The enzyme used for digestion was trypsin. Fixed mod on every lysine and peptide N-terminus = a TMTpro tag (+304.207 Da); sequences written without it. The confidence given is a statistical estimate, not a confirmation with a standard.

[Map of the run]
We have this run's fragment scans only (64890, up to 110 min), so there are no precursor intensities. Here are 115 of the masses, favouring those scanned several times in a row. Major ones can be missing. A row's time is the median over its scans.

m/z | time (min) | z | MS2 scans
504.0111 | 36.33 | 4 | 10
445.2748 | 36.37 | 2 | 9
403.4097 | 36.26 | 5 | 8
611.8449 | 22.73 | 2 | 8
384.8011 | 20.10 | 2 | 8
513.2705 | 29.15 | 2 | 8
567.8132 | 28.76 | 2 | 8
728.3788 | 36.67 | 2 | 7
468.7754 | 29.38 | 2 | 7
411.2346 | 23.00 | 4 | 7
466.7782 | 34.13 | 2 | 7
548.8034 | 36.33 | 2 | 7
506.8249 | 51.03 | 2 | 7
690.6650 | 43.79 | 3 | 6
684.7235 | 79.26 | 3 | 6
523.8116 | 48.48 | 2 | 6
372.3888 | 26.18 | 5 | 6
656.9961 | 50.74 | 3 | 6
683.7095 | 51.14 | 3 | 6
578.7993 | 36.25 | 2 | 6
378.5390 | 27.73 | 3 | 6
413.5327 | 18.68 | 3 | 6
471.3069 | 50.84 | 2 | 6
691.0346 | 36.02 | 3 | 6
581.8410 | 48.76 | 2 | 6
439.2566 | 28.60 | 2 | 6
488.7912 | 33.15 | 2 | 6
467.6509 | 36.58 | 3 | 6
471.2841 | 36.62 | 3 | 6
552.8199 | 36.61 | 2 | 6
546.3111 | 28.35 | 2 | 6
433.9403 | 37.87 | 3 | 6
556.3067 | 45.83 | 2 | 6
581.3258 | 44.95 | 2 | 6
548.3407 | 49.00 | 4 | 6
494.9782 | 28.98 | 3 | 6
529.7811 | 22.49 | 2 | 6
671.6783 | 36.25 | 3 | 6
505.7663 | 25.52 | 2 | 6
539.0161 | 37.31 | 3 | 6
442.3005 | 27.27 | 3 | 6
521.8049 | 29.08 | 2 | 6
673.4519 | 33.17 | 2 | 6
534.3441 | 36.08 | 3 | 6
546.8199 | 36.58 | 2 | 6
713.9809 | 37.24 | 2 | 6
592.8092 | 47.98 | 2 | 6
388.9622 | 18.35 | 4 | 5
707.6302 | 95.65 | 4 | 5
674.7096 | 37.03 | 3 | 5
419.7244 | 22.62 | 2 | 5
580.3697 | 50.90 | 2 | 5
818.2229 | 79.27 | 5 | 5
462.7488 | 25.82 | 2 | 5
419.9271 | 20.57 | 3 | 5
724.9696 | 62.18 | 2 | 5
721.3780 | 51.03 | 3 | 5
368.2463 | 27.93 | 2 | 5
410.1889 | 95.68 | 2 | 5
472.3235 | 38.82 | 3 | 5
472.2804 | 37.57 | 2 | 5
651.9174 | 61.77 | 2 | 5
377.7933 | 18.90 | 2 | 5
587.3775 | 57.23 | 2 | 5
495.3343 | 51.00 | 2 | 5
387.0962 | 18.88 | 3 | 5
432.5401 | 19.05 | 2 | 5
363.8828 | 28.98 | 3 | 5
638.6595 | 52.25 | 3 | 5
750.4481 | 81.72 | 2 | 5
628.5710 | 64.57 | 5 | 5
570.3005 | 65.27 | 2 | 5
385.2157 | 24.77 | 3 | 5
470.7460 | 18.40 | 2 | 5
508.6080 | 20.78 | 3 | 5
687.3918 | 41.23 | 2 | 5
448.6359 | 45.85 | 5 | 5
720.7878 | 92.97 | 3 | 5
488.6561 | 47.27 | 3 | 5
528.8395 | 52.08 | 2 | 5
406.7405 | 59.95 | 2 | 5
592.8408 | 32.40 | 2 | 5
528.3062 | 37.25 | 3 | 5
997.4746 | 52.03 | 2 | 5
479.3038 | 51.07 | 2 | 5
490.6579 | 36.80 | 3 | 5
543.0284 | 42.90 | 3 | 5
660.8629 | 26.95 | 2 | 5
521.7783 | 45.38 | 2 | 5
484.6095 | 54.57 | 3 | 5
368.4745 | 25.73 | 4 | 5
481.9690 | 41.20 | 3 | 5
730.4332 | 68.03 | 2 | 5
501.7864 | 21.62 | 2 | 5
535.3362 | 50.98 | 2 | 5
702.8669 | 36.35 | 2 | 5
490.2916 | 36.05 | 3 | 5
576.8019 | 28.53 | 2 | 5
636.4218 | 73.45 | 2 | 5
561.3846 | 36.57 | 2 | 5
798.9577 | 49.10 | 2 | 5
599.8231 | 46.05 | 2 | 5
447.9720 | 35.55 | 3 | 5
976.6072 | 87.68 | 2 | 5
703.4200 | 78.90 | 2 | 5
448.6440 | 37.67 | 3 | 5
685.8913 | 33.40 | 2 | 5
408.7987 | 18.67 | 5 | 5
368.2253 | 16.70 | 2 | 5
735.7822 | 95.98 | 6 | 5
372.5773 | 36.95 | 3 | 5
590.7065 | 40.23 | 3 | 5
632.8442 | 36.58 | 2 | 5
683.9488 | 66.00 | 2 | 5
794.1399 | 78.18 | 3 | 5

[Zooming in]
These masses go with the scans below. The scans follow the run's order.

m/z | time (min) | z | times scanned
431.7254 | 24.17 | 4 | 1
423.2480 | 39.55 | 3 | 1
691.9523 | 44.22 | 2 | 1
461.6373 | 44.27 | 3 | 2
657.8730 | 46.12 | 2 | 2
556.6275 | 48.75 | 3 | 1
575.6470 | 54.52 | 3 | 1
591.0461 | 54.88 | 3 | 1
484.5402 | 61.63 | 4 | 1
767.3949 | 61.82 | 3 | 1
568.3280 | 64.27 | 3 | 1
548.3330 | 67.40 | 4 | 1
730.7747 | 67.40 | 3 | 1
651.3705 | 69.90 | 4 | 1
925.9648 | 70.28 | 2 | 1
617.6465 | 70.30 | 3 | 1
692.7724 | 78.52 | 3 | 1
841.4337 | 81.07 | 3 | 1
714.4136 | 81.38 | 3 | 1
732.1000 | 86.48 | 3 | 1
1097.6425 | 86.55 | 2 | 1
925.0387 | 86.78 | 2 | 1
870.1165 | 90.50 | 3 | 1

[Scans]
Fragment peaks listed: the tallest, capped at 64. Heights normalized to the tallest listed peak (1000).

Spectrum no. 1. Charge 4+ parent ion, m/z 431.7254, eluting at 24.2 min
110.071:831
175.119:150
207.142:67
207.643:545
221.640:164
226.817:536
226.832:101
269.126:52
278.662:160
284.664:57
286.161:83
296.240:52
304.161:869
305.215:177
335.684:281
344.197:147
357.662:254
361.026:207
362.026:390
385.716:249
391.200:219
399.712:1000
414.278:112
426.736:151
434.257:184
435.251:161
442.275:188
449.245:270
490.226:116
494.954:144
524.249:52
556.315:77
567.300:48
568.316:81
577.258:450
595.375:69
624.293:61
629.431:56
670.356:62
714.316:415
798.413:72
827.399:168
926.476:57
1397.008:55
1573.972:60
Annotated peaks: 175.12 is y1 +R; 304.16 is y2 +E; 490.23 is y4 +AD; 577.26 is y5 +S; 714.32 is y6 +H; 357.66 is y6++; 827.40 is y7 +I; 926.48 is y8 +V; 442.28 is b1 +H; 221.64 is b1++; 556.32 is b2 +N; 278.66 is b2++; 670.36 is b4 +GG; 335.68 is b4++; 798.41 is b5 +Q; 399.71 is b5++; 449.25 is b6++ +V; 391.20 is b5-NH3++; 414.28 is a1; 110.07 is immonium H; 305.22 is cleaved tag
Peptide candidates:
#1 HNGGQVIHSADER (0.99)

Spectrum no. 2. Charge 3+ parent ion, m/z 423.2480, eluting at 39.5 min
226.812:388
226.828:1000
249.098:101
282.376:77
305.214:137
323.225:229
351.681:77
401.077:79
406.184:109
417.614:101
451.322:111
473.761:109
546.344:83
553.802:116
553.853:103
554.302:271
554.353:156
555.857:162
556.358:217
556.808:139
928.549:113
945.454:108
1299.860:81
Annotated peaks: none
Peptide candidates: none found

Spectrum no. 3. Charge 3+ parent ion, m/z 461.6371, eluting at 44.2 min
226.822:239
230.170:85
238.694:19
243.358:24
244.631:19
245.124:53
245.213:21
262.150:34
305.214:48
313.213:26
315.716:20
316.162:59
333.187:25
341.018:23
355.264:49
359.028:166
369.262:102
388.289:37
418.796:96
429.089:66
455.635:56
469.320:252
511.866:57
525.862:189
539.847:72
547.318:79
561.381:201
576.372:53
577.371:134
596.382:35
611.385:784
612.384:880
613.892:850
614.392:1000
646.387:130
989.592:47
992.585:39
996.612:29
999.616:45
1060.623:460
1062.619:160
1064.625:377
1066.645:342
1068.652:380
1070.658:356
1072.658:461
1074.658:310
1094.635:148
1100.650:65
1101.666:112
Annotated peaks: 262.15 is y2 +SR; 333.19 is y3 +A; 547.32 is y5 +TL; 646.39 is y6 +V; 369.26 is b1++ +K; 418.80 is b2++ +V; 469.32 is b3++ +T; 525.86 is b4++ +L; 561.38 is b5++ +A; 245.12 is y2-NH3; 316.16 is y3-NH3; 596.38 is b6-NH3++; 455.64 is precursor-H2O+++; 305.21 is cleaved tag
Peptide candidates:
#1 KVTLASR (0.90)

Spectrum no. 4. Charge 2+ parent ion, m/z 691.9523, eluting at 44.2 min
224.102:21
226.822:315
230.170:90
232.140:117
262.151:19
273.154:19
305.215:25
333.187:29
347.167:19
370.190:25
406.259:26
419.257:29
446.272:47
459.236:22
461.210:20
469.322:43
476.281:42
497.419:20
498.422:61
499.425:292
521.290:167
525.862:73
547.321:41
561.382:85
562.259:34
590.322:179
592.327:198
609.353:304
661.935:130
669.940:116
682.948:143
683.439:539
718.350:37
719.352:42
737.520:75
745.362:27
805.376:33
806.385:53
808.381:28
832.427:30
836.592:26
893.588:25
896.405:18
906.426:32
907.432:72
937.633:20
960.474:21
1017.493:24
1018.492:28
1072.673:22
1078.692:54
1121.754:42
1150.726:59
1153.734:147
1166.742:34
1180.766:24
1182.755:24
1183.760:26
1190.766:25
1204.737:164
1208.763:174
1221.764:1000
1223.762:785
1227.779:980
The same neutral mass as scan 3, at another charge and at about the same time. Recurring here: that scan's b4++, b5++, y2, y3 and y5.
Annotated peaks: 262.15 is y2 +SR; 333.19 is y3 +A; 446.27 is y4 +L; 547.32 is y5 +T; 737.52 is b1 +K; 836.59 is b2 +V; 937.63 is b3 +T; 525.86 is b4++ +L; 1121.75 is b5 +A; 561.38 is b5++; 1190.77 is b6-H2O; 682.95 is precursor-H2O++; 683.44 is precursor-NH3++; 305.22 is cleaved tag
Peptide candidates:
#1 KVTLASR (0.99)

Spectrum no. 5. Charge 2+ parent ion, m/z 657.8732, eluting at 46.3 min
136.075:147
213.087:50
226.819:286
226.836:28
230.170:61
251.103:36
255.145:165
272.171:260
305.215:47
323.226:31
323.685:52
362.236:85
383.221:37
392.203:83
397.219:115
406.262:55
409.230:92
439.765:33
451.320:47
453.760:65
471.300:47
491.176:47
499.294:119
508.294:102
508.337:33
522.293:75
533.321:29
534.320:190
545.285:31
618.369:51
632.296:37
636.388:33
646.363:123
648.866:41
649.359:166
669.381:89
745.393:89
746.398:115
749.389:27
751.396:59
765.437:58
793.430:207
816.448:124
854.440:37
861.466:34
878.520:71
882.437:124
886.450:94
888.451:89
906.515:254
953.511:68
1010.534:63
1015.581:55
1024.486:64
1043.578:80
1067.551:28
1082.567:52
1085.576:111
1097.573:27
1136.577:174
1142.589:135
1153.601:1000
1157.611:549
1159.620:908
Annotated peaks: 272.17 is y2 +PR; 409.23 is y3 +H; 669.38 is y5 +FL; 816.45 is y6 +F; 953.51 is y7 +H; 362.24 is b1 +G; 499.29 is b2 +H; 646.36 is b3 +F; 793.43 is b4 +F; 397.22 is b4++; 906.52 is b5 +L; 453.76 is b5++; 1043.58 is b6 +H; 522.29 is b6++; 255.15 is y2-NH3; 392.20 is y3-NH3; 471.30 is a2; 618.37 is a3; 765.44 is a4; 878.52 is a5; 1015.58 is a6; 648.87 is precursor-H2O++; 649.36 is precursor-NH3++; 545.29 is int HFFL; 305.22 is cleaved tag
Peptide candidates:
#1 GHFFLHPR (0.99)

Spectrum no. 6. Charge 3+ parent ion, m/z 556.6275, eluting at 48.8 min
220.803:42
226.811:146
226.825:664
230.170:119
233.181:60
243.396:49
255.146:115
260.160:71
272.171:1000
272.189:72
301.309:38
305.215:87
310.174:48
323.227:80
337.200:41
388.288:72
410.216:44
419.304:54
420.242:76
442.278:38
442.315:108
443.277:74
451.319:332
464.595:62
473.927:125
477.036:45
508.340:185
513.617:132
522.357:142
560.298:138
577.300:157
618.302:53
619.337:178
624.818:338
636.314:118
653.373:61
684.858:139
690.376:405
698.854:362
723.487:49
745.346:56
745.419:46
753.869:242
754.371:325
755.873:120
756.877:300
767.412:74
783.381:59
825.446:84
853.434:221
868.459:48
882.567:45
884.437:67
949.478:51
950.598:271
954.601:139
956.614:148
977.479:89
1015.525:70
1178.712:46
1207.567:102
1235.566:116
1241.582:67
Annotated peaks: 272.17 is y2 +PR; 560.30 is y9++; 624.82 is y10++ +E; 420.24 is b1 +D; 636.31 is b3 +ES; 783.38 is b4 +F; 884.44 is b5 +T; 698.85 is b9++; 255.15 is y2-NH3; 653.37 is y5-NH3; 767.41 is y6-NH3; 868.46 is y7-NH3; 1015.53 is y8-NH3; 618.30 is b3-H2O; 305.22 is cleaved tag
Peptide candidates:
#1 DESFTNRLEPR (0.99)

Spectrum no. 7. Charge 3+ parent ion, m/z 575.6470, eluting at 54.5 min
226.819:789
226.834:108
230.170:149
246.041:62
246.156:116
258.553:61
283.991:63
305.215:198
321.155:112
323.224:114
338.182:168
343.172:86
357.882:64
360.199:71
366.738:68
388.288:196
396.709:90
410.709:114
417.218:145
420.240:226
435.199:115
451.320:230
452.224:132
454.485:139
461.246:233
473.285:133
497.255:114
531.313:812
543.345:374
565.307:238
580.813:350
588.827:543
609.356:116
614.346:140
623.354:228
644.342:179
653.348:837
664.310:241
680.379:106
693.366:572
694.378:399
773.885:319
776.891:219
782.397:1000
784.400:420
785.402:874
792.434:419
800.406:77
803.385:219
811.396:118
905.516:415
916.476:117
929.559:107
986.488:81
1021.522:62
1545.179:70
Annotated peaks: 338.18 is y2 +YR; 452.22 is y3 +N; 565.31 is y4 +L; 693.37 is y5 +Q; 792.43 is y6 +V; 905.52 is y7 +L; 531.31 is y8++ +R; 588.83 is y9++ +D; 653.35 is y10++ +E; 420.24 is b1 +D; 664.31 is b3 +ED; 410.71 is b4++ +R; 580.81 is b7++ +LVQ; 694.38 is b9++ +LN; 321.16 is y2-NH3; 435.20 is y3-NH3; 644.34 is y10-H2O++; 803.39 is b4-NH3; 916.48 is b5-NH3; 305.22 is cleaved tag
Peptide candidates:
#1 DEDRLVQLNYR (0.99)

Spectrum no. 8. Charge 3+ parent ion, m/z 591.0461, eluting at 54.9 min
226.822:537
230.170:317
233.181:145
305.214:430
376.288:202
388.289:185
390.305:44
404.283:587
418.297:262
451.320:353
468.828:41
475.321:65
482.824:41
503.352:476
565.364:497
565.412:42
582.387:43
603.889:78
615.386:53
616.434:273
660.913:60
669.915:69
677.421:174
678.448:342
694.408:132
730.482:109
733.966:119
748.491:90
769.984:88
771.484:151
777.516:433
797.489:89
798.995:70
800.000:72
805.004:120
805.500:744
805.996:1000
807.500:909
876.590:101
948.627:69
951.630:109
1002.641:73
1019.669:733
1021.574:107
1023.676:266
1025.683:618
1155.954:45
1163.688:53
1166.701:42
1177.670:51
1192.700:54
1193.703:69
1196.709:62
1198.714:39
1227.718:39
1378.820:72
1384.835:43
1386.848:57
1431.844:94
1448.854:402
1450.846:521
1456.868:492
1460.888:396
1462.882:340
Annotated peaks: 451.32 is y1 +K; 565.36 is y2 +N; 694.41 is y3 +E; 807.50 is y4 +L; 677.42 is y7++ +GGK; 418.30 is b1 +L; 475.32 is b2 +G; 482.82 is b4++ +GK; 603.89 is b6++ +LE; 660.91 is b7++ +N; 390.31 is a1; 305.21 is cleaved tag
Peptide candidates:
#1 LGGKLENK (0.99)

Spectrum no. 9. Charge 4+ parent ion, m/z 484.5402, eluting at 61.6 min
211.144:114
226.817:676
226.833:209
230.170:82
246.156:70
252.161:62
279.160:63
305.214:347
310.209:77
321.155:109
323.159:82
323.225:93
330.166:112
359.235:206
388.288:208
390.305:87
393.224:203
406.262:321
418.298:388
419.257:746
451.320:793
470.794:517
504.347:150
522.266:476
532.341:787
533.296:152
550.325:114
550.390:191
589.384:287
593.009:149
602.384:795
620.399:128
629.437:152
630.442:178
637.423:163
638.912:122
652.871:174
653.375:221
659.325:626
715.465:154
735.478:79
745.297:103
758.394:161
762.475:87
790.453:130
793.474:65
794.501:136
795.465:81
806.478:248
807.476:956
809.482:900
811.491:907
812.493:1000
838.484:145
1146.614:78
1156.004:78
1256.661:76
Annotated peaks: 246.16 is y2 +AR; 393.22 is y3 +F; 522.27 is y4 +E; 659.33 is y5 +H; 330.17 is y5++; 758.39 is y6 +V; 652.87 is y8++ +NK; 419.26 is b1 +N; 532.34 is b2 +L; 589.38 is b5++ +VNK; 638.91 is b6++ +V; 504.35 is a2; 305.21 is cleaved tag; 653.38 is y8++ 13C
Peptide candidates:
#1 NLVNKVHEFAR (0.99)

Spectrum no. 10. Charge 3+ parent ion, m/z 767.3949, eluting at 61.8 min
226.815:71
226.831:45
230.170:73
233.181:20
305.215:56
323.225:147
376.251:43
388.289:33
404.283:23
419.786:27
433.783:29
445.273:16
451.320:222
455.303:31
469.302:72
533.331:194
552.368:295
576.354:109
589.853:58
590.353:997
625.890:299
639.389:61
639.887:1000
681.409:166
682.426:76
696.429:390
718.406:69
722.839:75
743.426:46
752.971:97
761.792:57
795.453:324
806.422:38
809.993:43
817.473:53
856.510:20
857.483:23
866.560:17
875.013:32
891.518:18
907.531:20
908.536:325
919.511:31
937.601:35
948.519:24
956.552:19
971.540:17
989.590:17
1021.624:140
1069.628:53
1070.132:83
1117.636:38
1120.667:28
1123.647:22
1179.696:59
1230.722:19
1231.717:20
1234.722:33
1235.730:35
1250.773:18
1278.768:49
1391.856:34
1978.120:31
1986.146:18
Annotated peaks: 451.32 is y1 +K; 743.43 is y3 +YE; 856.51 is y4 +L; 971.54 is y5 +D; 404.28 is b1 +V; 718.41 is b4 +NAE; 817.47 is b5 +V; 948.52 is b6 +M; 722.84 is b10++; 305.22 is cleaved tag
Peptide candidates:
#1 VNAEVMEHDDLYEK (0.90)

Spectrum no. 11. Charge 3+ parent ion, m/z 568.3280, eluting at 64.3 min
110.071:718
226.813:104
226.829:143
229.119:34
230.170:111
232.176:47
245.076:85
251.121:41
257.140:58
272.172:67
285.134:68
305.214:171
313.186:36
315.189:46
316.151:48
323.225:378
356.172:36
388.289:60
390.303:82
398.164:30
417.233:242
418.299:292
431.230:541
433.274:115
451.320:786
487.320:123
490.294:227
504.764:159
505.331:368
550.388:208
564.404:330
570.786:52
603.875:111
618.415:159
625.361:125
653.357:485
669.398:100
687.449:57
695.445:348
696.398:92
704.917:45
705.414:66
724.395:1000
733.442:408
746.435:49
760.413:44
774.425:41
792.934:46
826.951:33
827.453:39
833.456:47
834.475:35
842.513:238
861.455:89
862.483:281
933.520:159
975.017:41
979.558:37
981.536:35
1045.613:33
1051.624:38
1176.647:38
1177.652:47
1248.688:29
Annotated peaks: 451.32 is y1 +K; 564.40 is y2 +L; 695.45 is y3 +M; 842.51 is y4 +F; 433.27 is b1 +Q; 490.29 is b2 +G; 653.36 is b3 +Y; 724.40 is b4 +A; 861.46 is b5 +H; 431.23 is b5++; 504.76 is b6++ +F; 625.36 is a3; 696.40 is a4; 833.46 is a5; 257.14 is int HF-CO; 285.13 is int HF; 356.17 is int AHF; 110.07 is immonium H; 305.21 is cleaved tag
Peptide candidates:
#1 QGYAHFMLK (0.90)

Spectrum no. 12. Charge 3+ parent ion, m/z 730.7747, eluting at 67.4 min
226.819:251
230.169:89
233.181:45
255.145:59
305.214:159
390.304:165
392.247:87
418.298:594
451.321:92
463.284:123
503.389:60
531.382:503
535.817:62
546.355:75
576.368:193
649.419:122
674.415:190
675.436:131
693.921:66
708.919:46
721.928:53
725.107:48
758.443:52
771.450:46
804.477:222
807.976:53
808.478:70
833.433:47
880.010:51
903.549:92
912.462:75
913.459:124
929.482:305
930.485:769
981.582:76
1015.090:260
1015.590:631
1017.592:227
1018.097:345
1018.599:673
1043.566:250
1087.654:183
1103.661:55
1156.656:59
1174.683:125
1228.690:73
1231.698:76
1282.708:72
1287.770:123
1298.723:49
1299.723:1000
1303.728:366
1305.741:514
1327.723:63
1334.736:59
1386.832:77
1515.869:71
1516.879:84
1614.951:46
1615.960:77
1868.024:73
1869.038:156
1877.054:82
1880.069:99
Annotated peaks: 451.32 is y1 +K; 649.42 is y3 +PT; 1087.65 is y7; 1174.68 is y8 +S; 1287.77 is y9 +L; 1386.83 is y10 +V; 693.92 is y10++; 1515.87 is y11 +E; 758.44 is y11++; 1614.95 is y12 +V; 807.98 is y12++; 392.25 is b1 +S; 463.28 is b2 +A; 576.37 is b3 +I; 675.44 is b4 +V; 804.48 is b5 +E; 903.55 is b6 +V; 1103.66 is b8 +LS; 771.45 is b12++; 535.82 is y7-NH3++; 305.21 is cleaved tag; 808.48 is y12++ 13C; 1516.88 is y11 13C; 1615.96 is y12 13C
Peptide candidates:
#1 SAIVEVLSPGQRPTK (0.99)

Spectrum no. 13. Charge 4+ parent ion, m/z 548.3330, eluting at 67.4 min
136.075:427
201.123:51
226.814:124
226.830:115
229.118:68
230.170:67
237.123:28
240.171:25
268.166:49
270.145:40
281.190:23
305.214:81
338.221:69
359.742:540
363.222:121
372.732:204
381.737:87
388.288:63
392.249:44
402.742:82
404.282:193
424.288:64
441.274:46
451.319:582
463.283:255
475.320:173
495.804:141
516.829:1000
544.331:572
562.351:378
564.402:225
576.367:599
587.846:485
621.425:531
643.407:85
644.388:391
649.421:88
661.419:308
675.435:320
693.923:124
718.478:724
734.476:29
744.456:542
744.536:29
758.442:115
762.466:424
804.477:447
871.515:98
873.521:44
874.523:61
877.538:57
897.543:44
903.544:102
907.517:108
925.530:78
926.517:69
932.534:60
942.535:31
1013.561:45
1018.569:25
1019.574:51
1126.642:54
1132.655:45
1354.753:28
The same neutral mass as scan 12, at another charge and at about the same time. The peaks in common include that scan's b3, b4, b5, b6, y1, y3, y10++ and y11++.
Annotated peaks: 451.32 is y1 +K; 649.42 is y3 +PT; 495.80 is y6++ +GQR; 544.33 is y7++ +P; 363.22 is y7+++; 587.85 is y8++ +S; 644.39 is y9++ +L; 693.92 is y10++ +V; 758.44 is y11++ +E; 392.25 is b1 +S; 463.28 is b2 +A; 576.37 is b3 +I; 675.44 is b4 +V; 804.48 is b5 +E; 903.54 is b6 +V; 305.21 is cleaved tag
Peptide candidates:
#1 SAIVEVLSPGQRPTK (0.99)

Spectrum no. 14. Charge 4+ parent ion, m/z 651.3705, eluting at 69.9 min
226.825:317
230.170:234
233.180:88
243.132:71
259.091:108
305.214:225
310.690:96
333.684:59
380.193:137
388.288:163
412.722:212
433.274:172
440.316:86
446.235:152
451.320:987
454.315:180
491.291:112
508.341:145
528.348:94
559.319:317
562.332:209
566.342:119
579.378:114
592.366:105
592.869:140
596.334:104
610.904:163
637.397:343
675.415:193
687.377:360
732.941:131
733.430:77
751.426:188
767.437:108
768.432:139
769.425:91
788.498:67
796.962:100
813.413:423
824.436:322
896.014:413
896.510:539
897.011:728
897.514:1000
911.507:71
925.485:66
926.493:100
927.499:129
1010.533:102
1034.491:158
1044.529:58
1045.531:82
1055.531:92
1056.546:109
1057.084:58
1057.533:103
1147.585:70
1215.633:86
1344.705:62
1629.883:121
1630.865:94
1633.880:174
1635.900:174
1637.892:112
Annotated peaks: 446.24 is y4; 559.32 is y5 +I; 687.38 is y6 +Q; 824.44 is y7 +H; 412.72 is y7++; 1010.53 is y9 +SV; 491.29 is b1 +W; 562.33 is b2 +A; 675.42 is b3 +L; 788.50 is b4 +L; 610.90 is b5++ +K; 732.94 is b7++ +DE; 796.96 is b8++ +Q; 305.21 is cleaved tag
Peptide candidates:
#1 WALLKDEQSVHQIAAER (0.99)

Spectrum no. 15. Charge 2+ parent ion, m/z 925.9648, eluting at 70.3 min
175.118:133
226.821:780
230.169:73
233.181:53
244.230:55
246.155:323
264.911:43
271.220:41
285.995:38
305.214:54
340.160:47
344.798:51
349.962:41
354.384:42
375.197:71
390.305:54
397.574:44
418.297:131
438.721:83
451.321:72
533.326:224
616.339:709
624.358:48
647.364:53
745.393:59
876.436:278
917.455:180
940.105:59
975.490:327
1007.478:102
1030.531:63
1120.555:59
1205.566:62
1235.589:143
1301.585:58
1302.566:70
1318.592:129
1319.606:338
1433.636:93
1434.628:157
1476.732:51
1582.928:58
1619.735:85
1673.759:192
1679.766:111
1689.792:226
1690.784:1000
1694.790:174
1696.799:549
Annotated peaks: 175.12 is y1 +R; 246.16 is y2 +A; 375.20 is y3 +E; 616.34 is y5 +QL; 975.49 is y8 +MID; 1318.59 is y11 +NND; 1433.64 is y12 +D; 418.30 is b1 +L; 533.33 is b2 +D; 647.36 is b3 +N; 876.44 is b5 +ND; 1007.48 is b6 +M; 1120.56 is b7 +I; 1235.59 is b8 +D; 1476.73 is b10 +QL; 1301.59 is y11-NH3; 390.31 is a1; 917.46 is precursor-NH3++; 305.21 is cleaved tag; 1434.63 is y12 13C
Peptide candidates:
#1 LDNNDMIDQLEAR (0.99)

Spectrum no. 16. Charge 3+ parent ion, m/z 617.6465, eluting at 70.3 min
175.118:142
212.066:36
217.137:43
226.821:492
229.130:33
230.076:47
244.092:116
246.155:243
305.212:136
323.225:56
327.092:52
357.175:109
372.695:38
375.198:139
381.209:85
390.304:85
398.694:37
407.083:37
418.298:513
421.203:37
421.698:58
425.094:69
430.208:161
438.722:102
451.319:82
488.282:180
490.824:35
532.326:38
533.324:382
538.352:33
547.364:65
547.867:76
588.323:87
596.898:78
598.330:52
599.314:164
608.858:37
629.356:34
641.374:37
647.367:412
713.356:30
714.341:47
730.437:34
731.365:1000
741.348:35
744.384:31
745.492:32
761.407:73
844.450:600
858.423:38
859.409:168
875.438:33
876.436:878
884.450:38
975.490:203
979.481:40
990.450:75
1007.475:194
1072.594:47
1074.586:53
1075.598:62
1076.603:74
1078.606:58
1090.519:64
The same neutral mass as scan 15, in a different charge state and at about the same time. Shared peaks include that scan's b2, b3, b5, b6, y1, y2, y3 and y8.
Annotated peaks: 175.12 is y1 +R; 246.16 is y2 +A; 375.20 is y3 +E; 488.28 is y4 +L; 731.37 is y6 +DQ; 844.45 is y7 +I; 975.49 is y8 +M; 1090.52 is y9 +D; 418.30 is b1 +L; 533.32 is b2 +D; 647.37 is b3 +N; 761.41 is b4 +N; 876.44 is b5 +D; 1007.48 is b6 +M; 229.13 is y2-NH3; 598.33 is y5-H2O; 599.31 is y5-NH3; 713.36 is y6-H2O; 714.34 is y6-NH3; 629.36 is b3-H2O; 744.38 is b4-NH3; 858.42 is b5-H2O; 859.41 is b5-NH3; 990.45 is b6-NH3; 390.30 is a1; 979.48 is a6; 230.08 is int DN; 244.09 is int DQ; 357.18 is int IDQ; 305.21 is cleaved tag
Peptide candidates:
#1 LDNNDMIDQLEAR (0.99)

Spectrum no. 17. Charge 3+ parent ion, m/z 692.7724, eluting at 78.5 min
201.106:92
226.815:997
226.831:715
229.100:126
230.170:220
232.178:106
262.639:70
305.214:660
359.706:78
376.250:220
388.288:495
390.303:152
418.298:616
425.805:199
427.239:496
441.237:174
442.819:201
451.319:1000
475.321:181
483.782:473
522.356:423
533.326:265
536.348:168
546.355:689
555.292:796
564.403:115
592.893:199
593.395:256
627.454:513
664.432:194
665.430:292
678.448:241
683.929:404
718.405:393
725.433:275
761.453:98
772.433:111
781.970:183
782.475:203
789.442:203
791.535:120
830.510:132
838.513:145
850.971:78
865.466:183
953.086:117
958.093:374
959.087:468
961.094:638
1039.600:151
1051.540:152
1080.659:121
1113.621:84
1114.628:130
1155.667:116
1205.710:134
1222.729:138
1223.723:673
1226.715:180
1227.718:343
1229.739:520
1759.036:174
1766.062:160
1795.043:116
Annotated peaks: 627.45 is y5; 1113.62 is y9; 1226.72 is y10 +I; 418.30 is b1 +I; 425.81 is b2++ +K; 725.43 is b7++; 781.97 is b8++ +L; 838.51 is b9++ +I; 390.30 is a1; 305.21 is cleaved tag; 782.48 is b8++ 13C
Peptide candidates:
#1 IKIQNEDLIILR (0.90)

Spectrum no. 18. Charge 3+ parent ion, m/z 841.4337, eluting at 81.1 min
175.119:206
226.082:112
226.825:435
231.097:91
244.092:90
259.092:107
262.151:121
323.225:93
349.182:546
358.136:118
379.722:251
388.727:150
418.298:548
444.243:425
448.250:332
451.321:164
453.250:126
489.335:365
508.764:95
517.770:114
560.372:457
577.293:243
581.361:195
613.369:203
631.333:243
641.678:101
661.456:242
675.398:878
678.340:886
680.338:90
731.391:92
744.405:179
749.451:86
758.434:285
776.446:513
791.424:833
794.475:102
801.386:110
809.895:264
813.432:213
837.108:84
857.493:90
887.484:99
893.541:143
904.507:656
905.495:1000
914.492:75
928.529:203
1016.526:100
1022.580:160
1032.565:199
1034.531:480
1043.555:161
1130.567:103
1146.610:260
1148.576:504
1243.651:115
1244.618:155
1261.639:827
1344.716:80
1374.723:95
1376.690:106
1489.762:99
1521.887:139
Annotated peaks: 175.12 is y1 +R; 262.15 is y2 +S; 349.18 is y3 +S; 448.25 is y4 +V; 577.29 is y5 +E; 678.34 is y6 +T; 791.42 is y7 +L; 904.51 is y8 +L; 1032.57 is y9 +Q; 1146.61 is y10 +N; 1374.72 is y12 +ID; 418.30 is b1 +L; 489.34 is b2 +A; 560.37 is b3 +A; 675.40 is b4 +D; 776.45 is b5 +T; 905.50 is b6 +E; 1034.53 is b7 +E; 1148.58 is b8 +N; 1376.69 is b10 +ID; 444.24 is y8-NH3++; 758.43 is b5-H2O; 887.48 is b6-H2O; 1016.53 is b7-H2O; 1130.57 is b8-H2O; 1243.65 is b9-H2O; 1261.64 is precursor++; 226.08 is int EN-H2O; 231.10 is int TE; 244.09 is int EN; 259.09 is int EE; 358.14 is int DNQ
Peptide candidates:
#1 LAADTEENIDNQLLTEVSSR (0.99)
Further peaks fit a co-eluting peptide: GLTFAVEPIK, 2+, precursor 842.02. Ions: 451.32 is y1; 661.46 is y3; 794.48 is b5; 893.54 is b6; 1022.58 is b7

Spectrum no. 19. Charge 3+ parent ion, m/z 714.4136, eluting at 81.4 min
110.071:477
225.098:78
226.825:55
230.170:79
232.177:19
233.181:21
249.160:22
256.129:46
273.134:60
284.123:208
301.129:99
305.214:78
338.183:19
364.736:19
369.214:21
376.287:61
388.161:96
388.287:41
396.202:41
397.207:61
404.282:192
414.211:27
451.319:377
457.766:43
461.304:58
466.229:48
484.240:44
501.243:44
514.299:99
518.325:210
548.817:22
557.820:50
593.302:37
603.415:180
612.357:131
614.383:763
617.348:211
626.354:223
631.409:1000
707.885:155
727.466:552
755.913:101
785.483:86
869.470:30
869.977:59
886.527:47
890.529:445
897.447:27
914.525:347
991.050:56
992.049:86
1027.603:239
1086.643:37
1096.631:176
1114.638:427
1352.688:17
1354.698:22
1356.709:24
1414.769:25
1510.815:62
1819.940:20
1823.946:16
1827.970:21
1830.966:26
Annotated peaks: 451.32 is y1 +K; 614.38 is y2 +Y; 727.47 is y3 +I; 890.53 is y4 +Y; 514.30 is y5++ +H; 1510.82 is y10; 755.91 is y10++; 869.47 is y13++ +GGL; 404.28 is b1 +V; 461.30 is b2 +G; 518.33 is b3 +G; 631.41 is b4 +L; 785.48 is b6 +PG; 914.53 is b7 +E; 1027.60 is b8 +L; 1114.64 is b9 +S; 626.35 is b10++ +H; 1414.77 is b11 +Y; 707.89 is b11++; 1096.63 is b9-H2O; 617.35 is b10-H2O++; 376.29 is a1; 603.42 is a4; 886.53 is a7; 1086.64 is a9; 225.10 is int SH; 273.13 is int HY-CO; 284.12 is int PGE; 301.13 is int HY; 338.18 is int LSH; 388.16 is int SHY; 397.21 is int LPGE; 414.21 is int HYI; 484.24 is int PGELS; 501.24 is int LSHY; 110.07 is immonium H; 305.21 is cleaved tag; 869.98 is y13++ 13C
Peptide candidates:
#1 VGGLPGELSHYIYK (0.99)

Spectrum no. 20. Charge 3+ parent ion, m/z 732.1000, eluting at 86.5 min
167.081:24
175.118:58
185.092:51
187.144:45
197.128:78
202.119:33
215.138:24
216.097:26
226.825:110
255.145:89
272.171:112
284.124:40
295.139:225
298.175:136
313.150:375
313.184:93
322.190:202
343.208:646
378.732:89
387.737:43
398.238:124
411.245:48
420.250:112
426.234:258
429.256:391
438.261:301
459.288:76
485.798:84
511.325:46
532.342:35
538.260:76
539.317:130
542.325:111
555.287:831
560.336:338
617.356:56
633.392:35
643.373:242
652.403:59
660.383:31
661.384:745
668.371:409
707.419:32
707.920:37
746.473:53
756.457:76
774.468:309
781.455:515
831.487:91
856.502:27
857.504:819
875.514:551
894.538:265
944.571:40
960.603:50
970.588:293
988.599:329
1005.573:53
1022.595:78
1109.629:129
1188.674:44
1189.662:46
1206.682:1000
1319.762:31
Annotated peaks: 175.12 is y1 +R; 272.17 is y2 +P; 343.21 is y3 +A; 555.29 is y5 +PD; 668.37 is y6 +L; 781.46 is y7 +L; 894.54 is y8 +L; 1022.60 is y9 +Q; 1109.63 is y10 +S; 1206.68 is y11 +P; 1319.76 is y12 +I; 660.38 is y12++; 459.29 is b2 +PG; 560.34 is b3 +T; 661.38 is b4 +T; 774.47 is b5 +I; 875.51 is b6 +T; 988.60 is b7 +I; 255.15 is y2-NH3; 538.26 is y5-NH3; 1005.57 is y9-NH3; 1188.67 is y11-H2O; 1189.66 is y11-NH3; 542.33 is b3-H2O; 643.37 is b4-H2O; 756.46 is b5-H2O; 857.50 is b6-H2O; 970.59 is b7-H2O; 532.34 is a3; 633.39 is a4; 746.47 is a5; 960.60 is a7; 167.08 is int PS-H2O; 185.09 is int PS; 187.14 is int TI-CO; 197.13 is int TI-H2O; 215.14 is int TI; 216.10 is int SQ; 284.12 is int PDA; 295.14 is int PSQ-H2O; 298.18 is int IPS; 313.15 is int PSQ; 426.23 is int IPSQ; 539.32 is int PSQLL; 652.40 is int PSQLLL
Peptide candidates:
#1 PGTTITIPSQLLLPDAPR (0.99)

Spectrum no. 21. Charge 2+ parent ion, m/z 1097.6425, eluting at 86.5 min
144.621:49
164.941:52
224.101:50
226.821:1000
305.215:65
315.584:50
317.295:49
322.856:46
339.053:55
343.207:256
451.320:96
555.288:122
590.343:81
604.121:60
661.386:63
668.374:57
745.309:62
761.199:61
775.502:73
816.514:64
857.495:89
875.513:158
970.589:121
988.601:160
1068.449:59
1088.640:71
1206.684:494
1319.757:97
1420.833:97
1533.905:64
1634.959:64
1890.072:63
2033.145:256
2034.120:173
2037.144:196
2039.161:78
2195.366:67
Same neutral mass as scan 20, at another charge and at about the same time. Recurring here: scan 20's b4, b6, b7, y3, y5, y6, y11 and y12.
Annotated peaks: 343.21 is y3 +APR; 555.29 is y5 +PD; 668.37 is y6 +L; 1206.68 is y11; 1319.76 is y12 +I; 1420.83 is y13 +T; 1533.91 is y14 +I; 1634.96 is y15 +T; 661.39 is b4; 875.51 is b6 +IT; 988.60 is b7 +I; 857.50 is b6-H2O; 970.59 is b7-H2O; 1088.64 is precursor-H2O++; 305.22 is cleaved tag
Peptide candidates:
#1 PGTTITIPSQLLLPDAPR (0.90)

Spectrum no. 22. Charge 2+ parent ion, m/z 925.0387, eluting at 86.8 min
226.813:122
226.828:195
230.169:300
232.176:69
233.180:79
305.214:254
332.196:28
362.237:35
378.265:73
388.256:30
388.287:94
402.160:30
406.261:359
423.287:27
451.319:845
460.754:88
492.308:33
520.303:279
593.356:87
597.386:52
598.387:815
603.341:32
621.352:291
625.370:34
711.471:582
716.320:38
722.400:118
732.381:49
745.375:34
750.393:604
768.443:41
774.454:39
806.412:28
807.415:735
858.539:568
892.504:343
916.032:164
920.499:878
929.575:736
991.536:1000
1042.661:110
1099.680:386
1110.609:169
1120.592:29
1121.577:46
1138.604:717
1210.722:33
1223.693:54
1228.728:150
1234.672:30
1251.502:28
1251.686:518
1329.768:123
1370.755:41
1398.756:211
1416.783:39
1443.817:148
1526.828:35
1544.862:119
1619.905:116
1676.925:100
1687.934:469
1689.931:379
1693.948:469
Annotated peaks: 451.32 is y1 +K; 598.39 is y2 +F; 711.47 is y3 +L; 858.54 is y4 +F; 929.58 is y5 +A; 1042.66 is y6 +I; 1099.68 is y7 +G; 1228.73 is y8 +E; 1329.77 is y9 +T; 1443.82 is y10 +N; 406.26 is b1 +T; 520.30 is b2 +N; 621.35 is b3 +T; 750.39 is b4 +E; 807.42 is b5 +G; 920.50 is b6 +I; 991.54 is b7 +A; 1138.60 is b8 +F; 1251.69 is b9 +L; 1398.76 is b10 +F; 1210.72 is y8-H2O; 603.34 is b3-H2O; 732.38 is b4-H2O; 1120.59 is b8-H2O; 1121.58 is b8-NH3; 1234.67 is b9-NH3; 378.27 is a1; 492.31 is a2; 593.36 is a3; 722.40 is a4; 892.50 is a6; 1110.61 is a8; 1223.69 is a9; 1370.76 is a10; 916.03 is precursor-H2O++; 332.20 is int IAF; 402.16 is int NTEG; 305.21 is cleaved tag
Peptide candidates:
#1 TNTEGIAFLFK (0.99)

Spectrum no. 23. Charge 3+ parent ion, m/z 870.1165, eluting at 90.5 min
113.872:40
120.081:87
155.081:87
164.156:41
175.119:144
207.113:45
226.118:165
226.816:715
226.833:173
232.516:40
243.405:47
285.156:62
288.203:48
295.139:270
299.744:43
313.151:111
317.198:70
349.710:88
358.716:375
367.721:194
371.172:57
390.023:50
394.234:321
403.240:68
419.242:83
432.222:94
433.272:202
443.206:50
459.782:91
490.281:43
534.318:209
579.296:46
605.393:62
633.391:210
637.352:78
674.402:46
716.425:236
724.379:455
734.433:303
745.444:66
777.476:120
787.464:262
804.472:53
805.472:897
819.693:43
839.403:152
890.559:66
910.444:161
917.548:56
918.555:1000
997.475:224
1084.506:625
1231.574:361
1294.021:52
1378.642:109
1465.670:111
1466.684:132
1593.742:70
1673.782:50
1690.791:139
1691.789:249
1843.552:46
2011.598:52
Annotated peaks: 175.12 is y1 +R; 288.20 is y2 +I; 419.24 is y3 +M; 490.28 is y4 +A; 637.35 is y5 +F; 724.38 is y6 +S; 839.40 is y7 +D; 910.44 is y8 +A; 997.48 is y9 +S; 1084.51 is y10 +S; 1231.57 is y11 +F; 1378.64 is y12 +F; 1465.67 is y13 +S; 1593.74 is y15 +GA; 1690.79 is y16 +P; 433.27 is b1 +Q; 534.32 is b2 +T; 633.39 is b3 +V; 734.43 is b4 +T; 805.47 is b5 +A; 918.56 is b6 +L; 716.43 is b4-H2O; 787.46 is b5-H2O; 605.39 is a3; 777.48 is a5; 890.56 is a6; 155.08 is int PG; 226.12 is int PGA; 313.15 is int PGAS; 120.08 is immonium F; 1466.68 is y13 13C; 1691.79 is y16 13C
Peptide candidates:
#1 QTVTALPGASFFSSADSFAMIR (0.99)

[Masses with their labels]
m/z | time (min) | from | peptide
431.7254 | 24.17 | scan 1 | HNGGQVIHSADER
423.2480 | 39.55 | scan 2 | not assigned
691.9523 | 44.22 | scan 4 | KVTLASR
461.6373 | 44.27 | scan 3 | KVTLASR
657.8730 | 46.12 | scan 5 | GHFFLHPR
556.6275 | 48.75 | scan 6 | DESFTNRLEPR
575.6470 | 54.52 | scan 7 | DEDRLVQLNYR
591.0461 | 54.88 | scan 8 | LGGKLENK
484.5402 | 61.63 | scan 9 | NLVNKVHEFAR
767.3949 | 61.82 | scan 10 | VNAEVMEHDDLYEK
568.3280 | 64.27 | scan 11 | QGYAHFMLK
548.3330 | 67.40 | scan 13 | SAIVEVLSPGQRPTK
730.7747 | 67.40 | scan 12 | SAIVEVLSPGQRPTK
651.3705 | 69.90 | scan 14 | WALLKDEQSVHQIAAER
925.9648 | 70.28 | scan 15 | LDNNDMIDQLEAR
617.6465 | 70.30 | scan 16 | LDNNDMIDQLEAR
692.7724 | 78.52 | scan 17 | IKIQNEDLIILR
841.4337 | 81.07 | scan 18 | LAADTEENIDNQLLTEVSSR
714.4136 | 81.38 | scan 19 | VGGLPGELSHYIYK
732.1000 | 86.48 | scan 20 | PGTTITIPSQLLLPDAPR
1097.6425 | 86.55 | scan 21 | PGTTITIPSQLLLPDAPR
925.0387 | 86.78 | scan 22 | TNTEGIAFLFK
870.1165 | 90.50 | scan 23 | QTVTALPGASFFSSADSFAMIR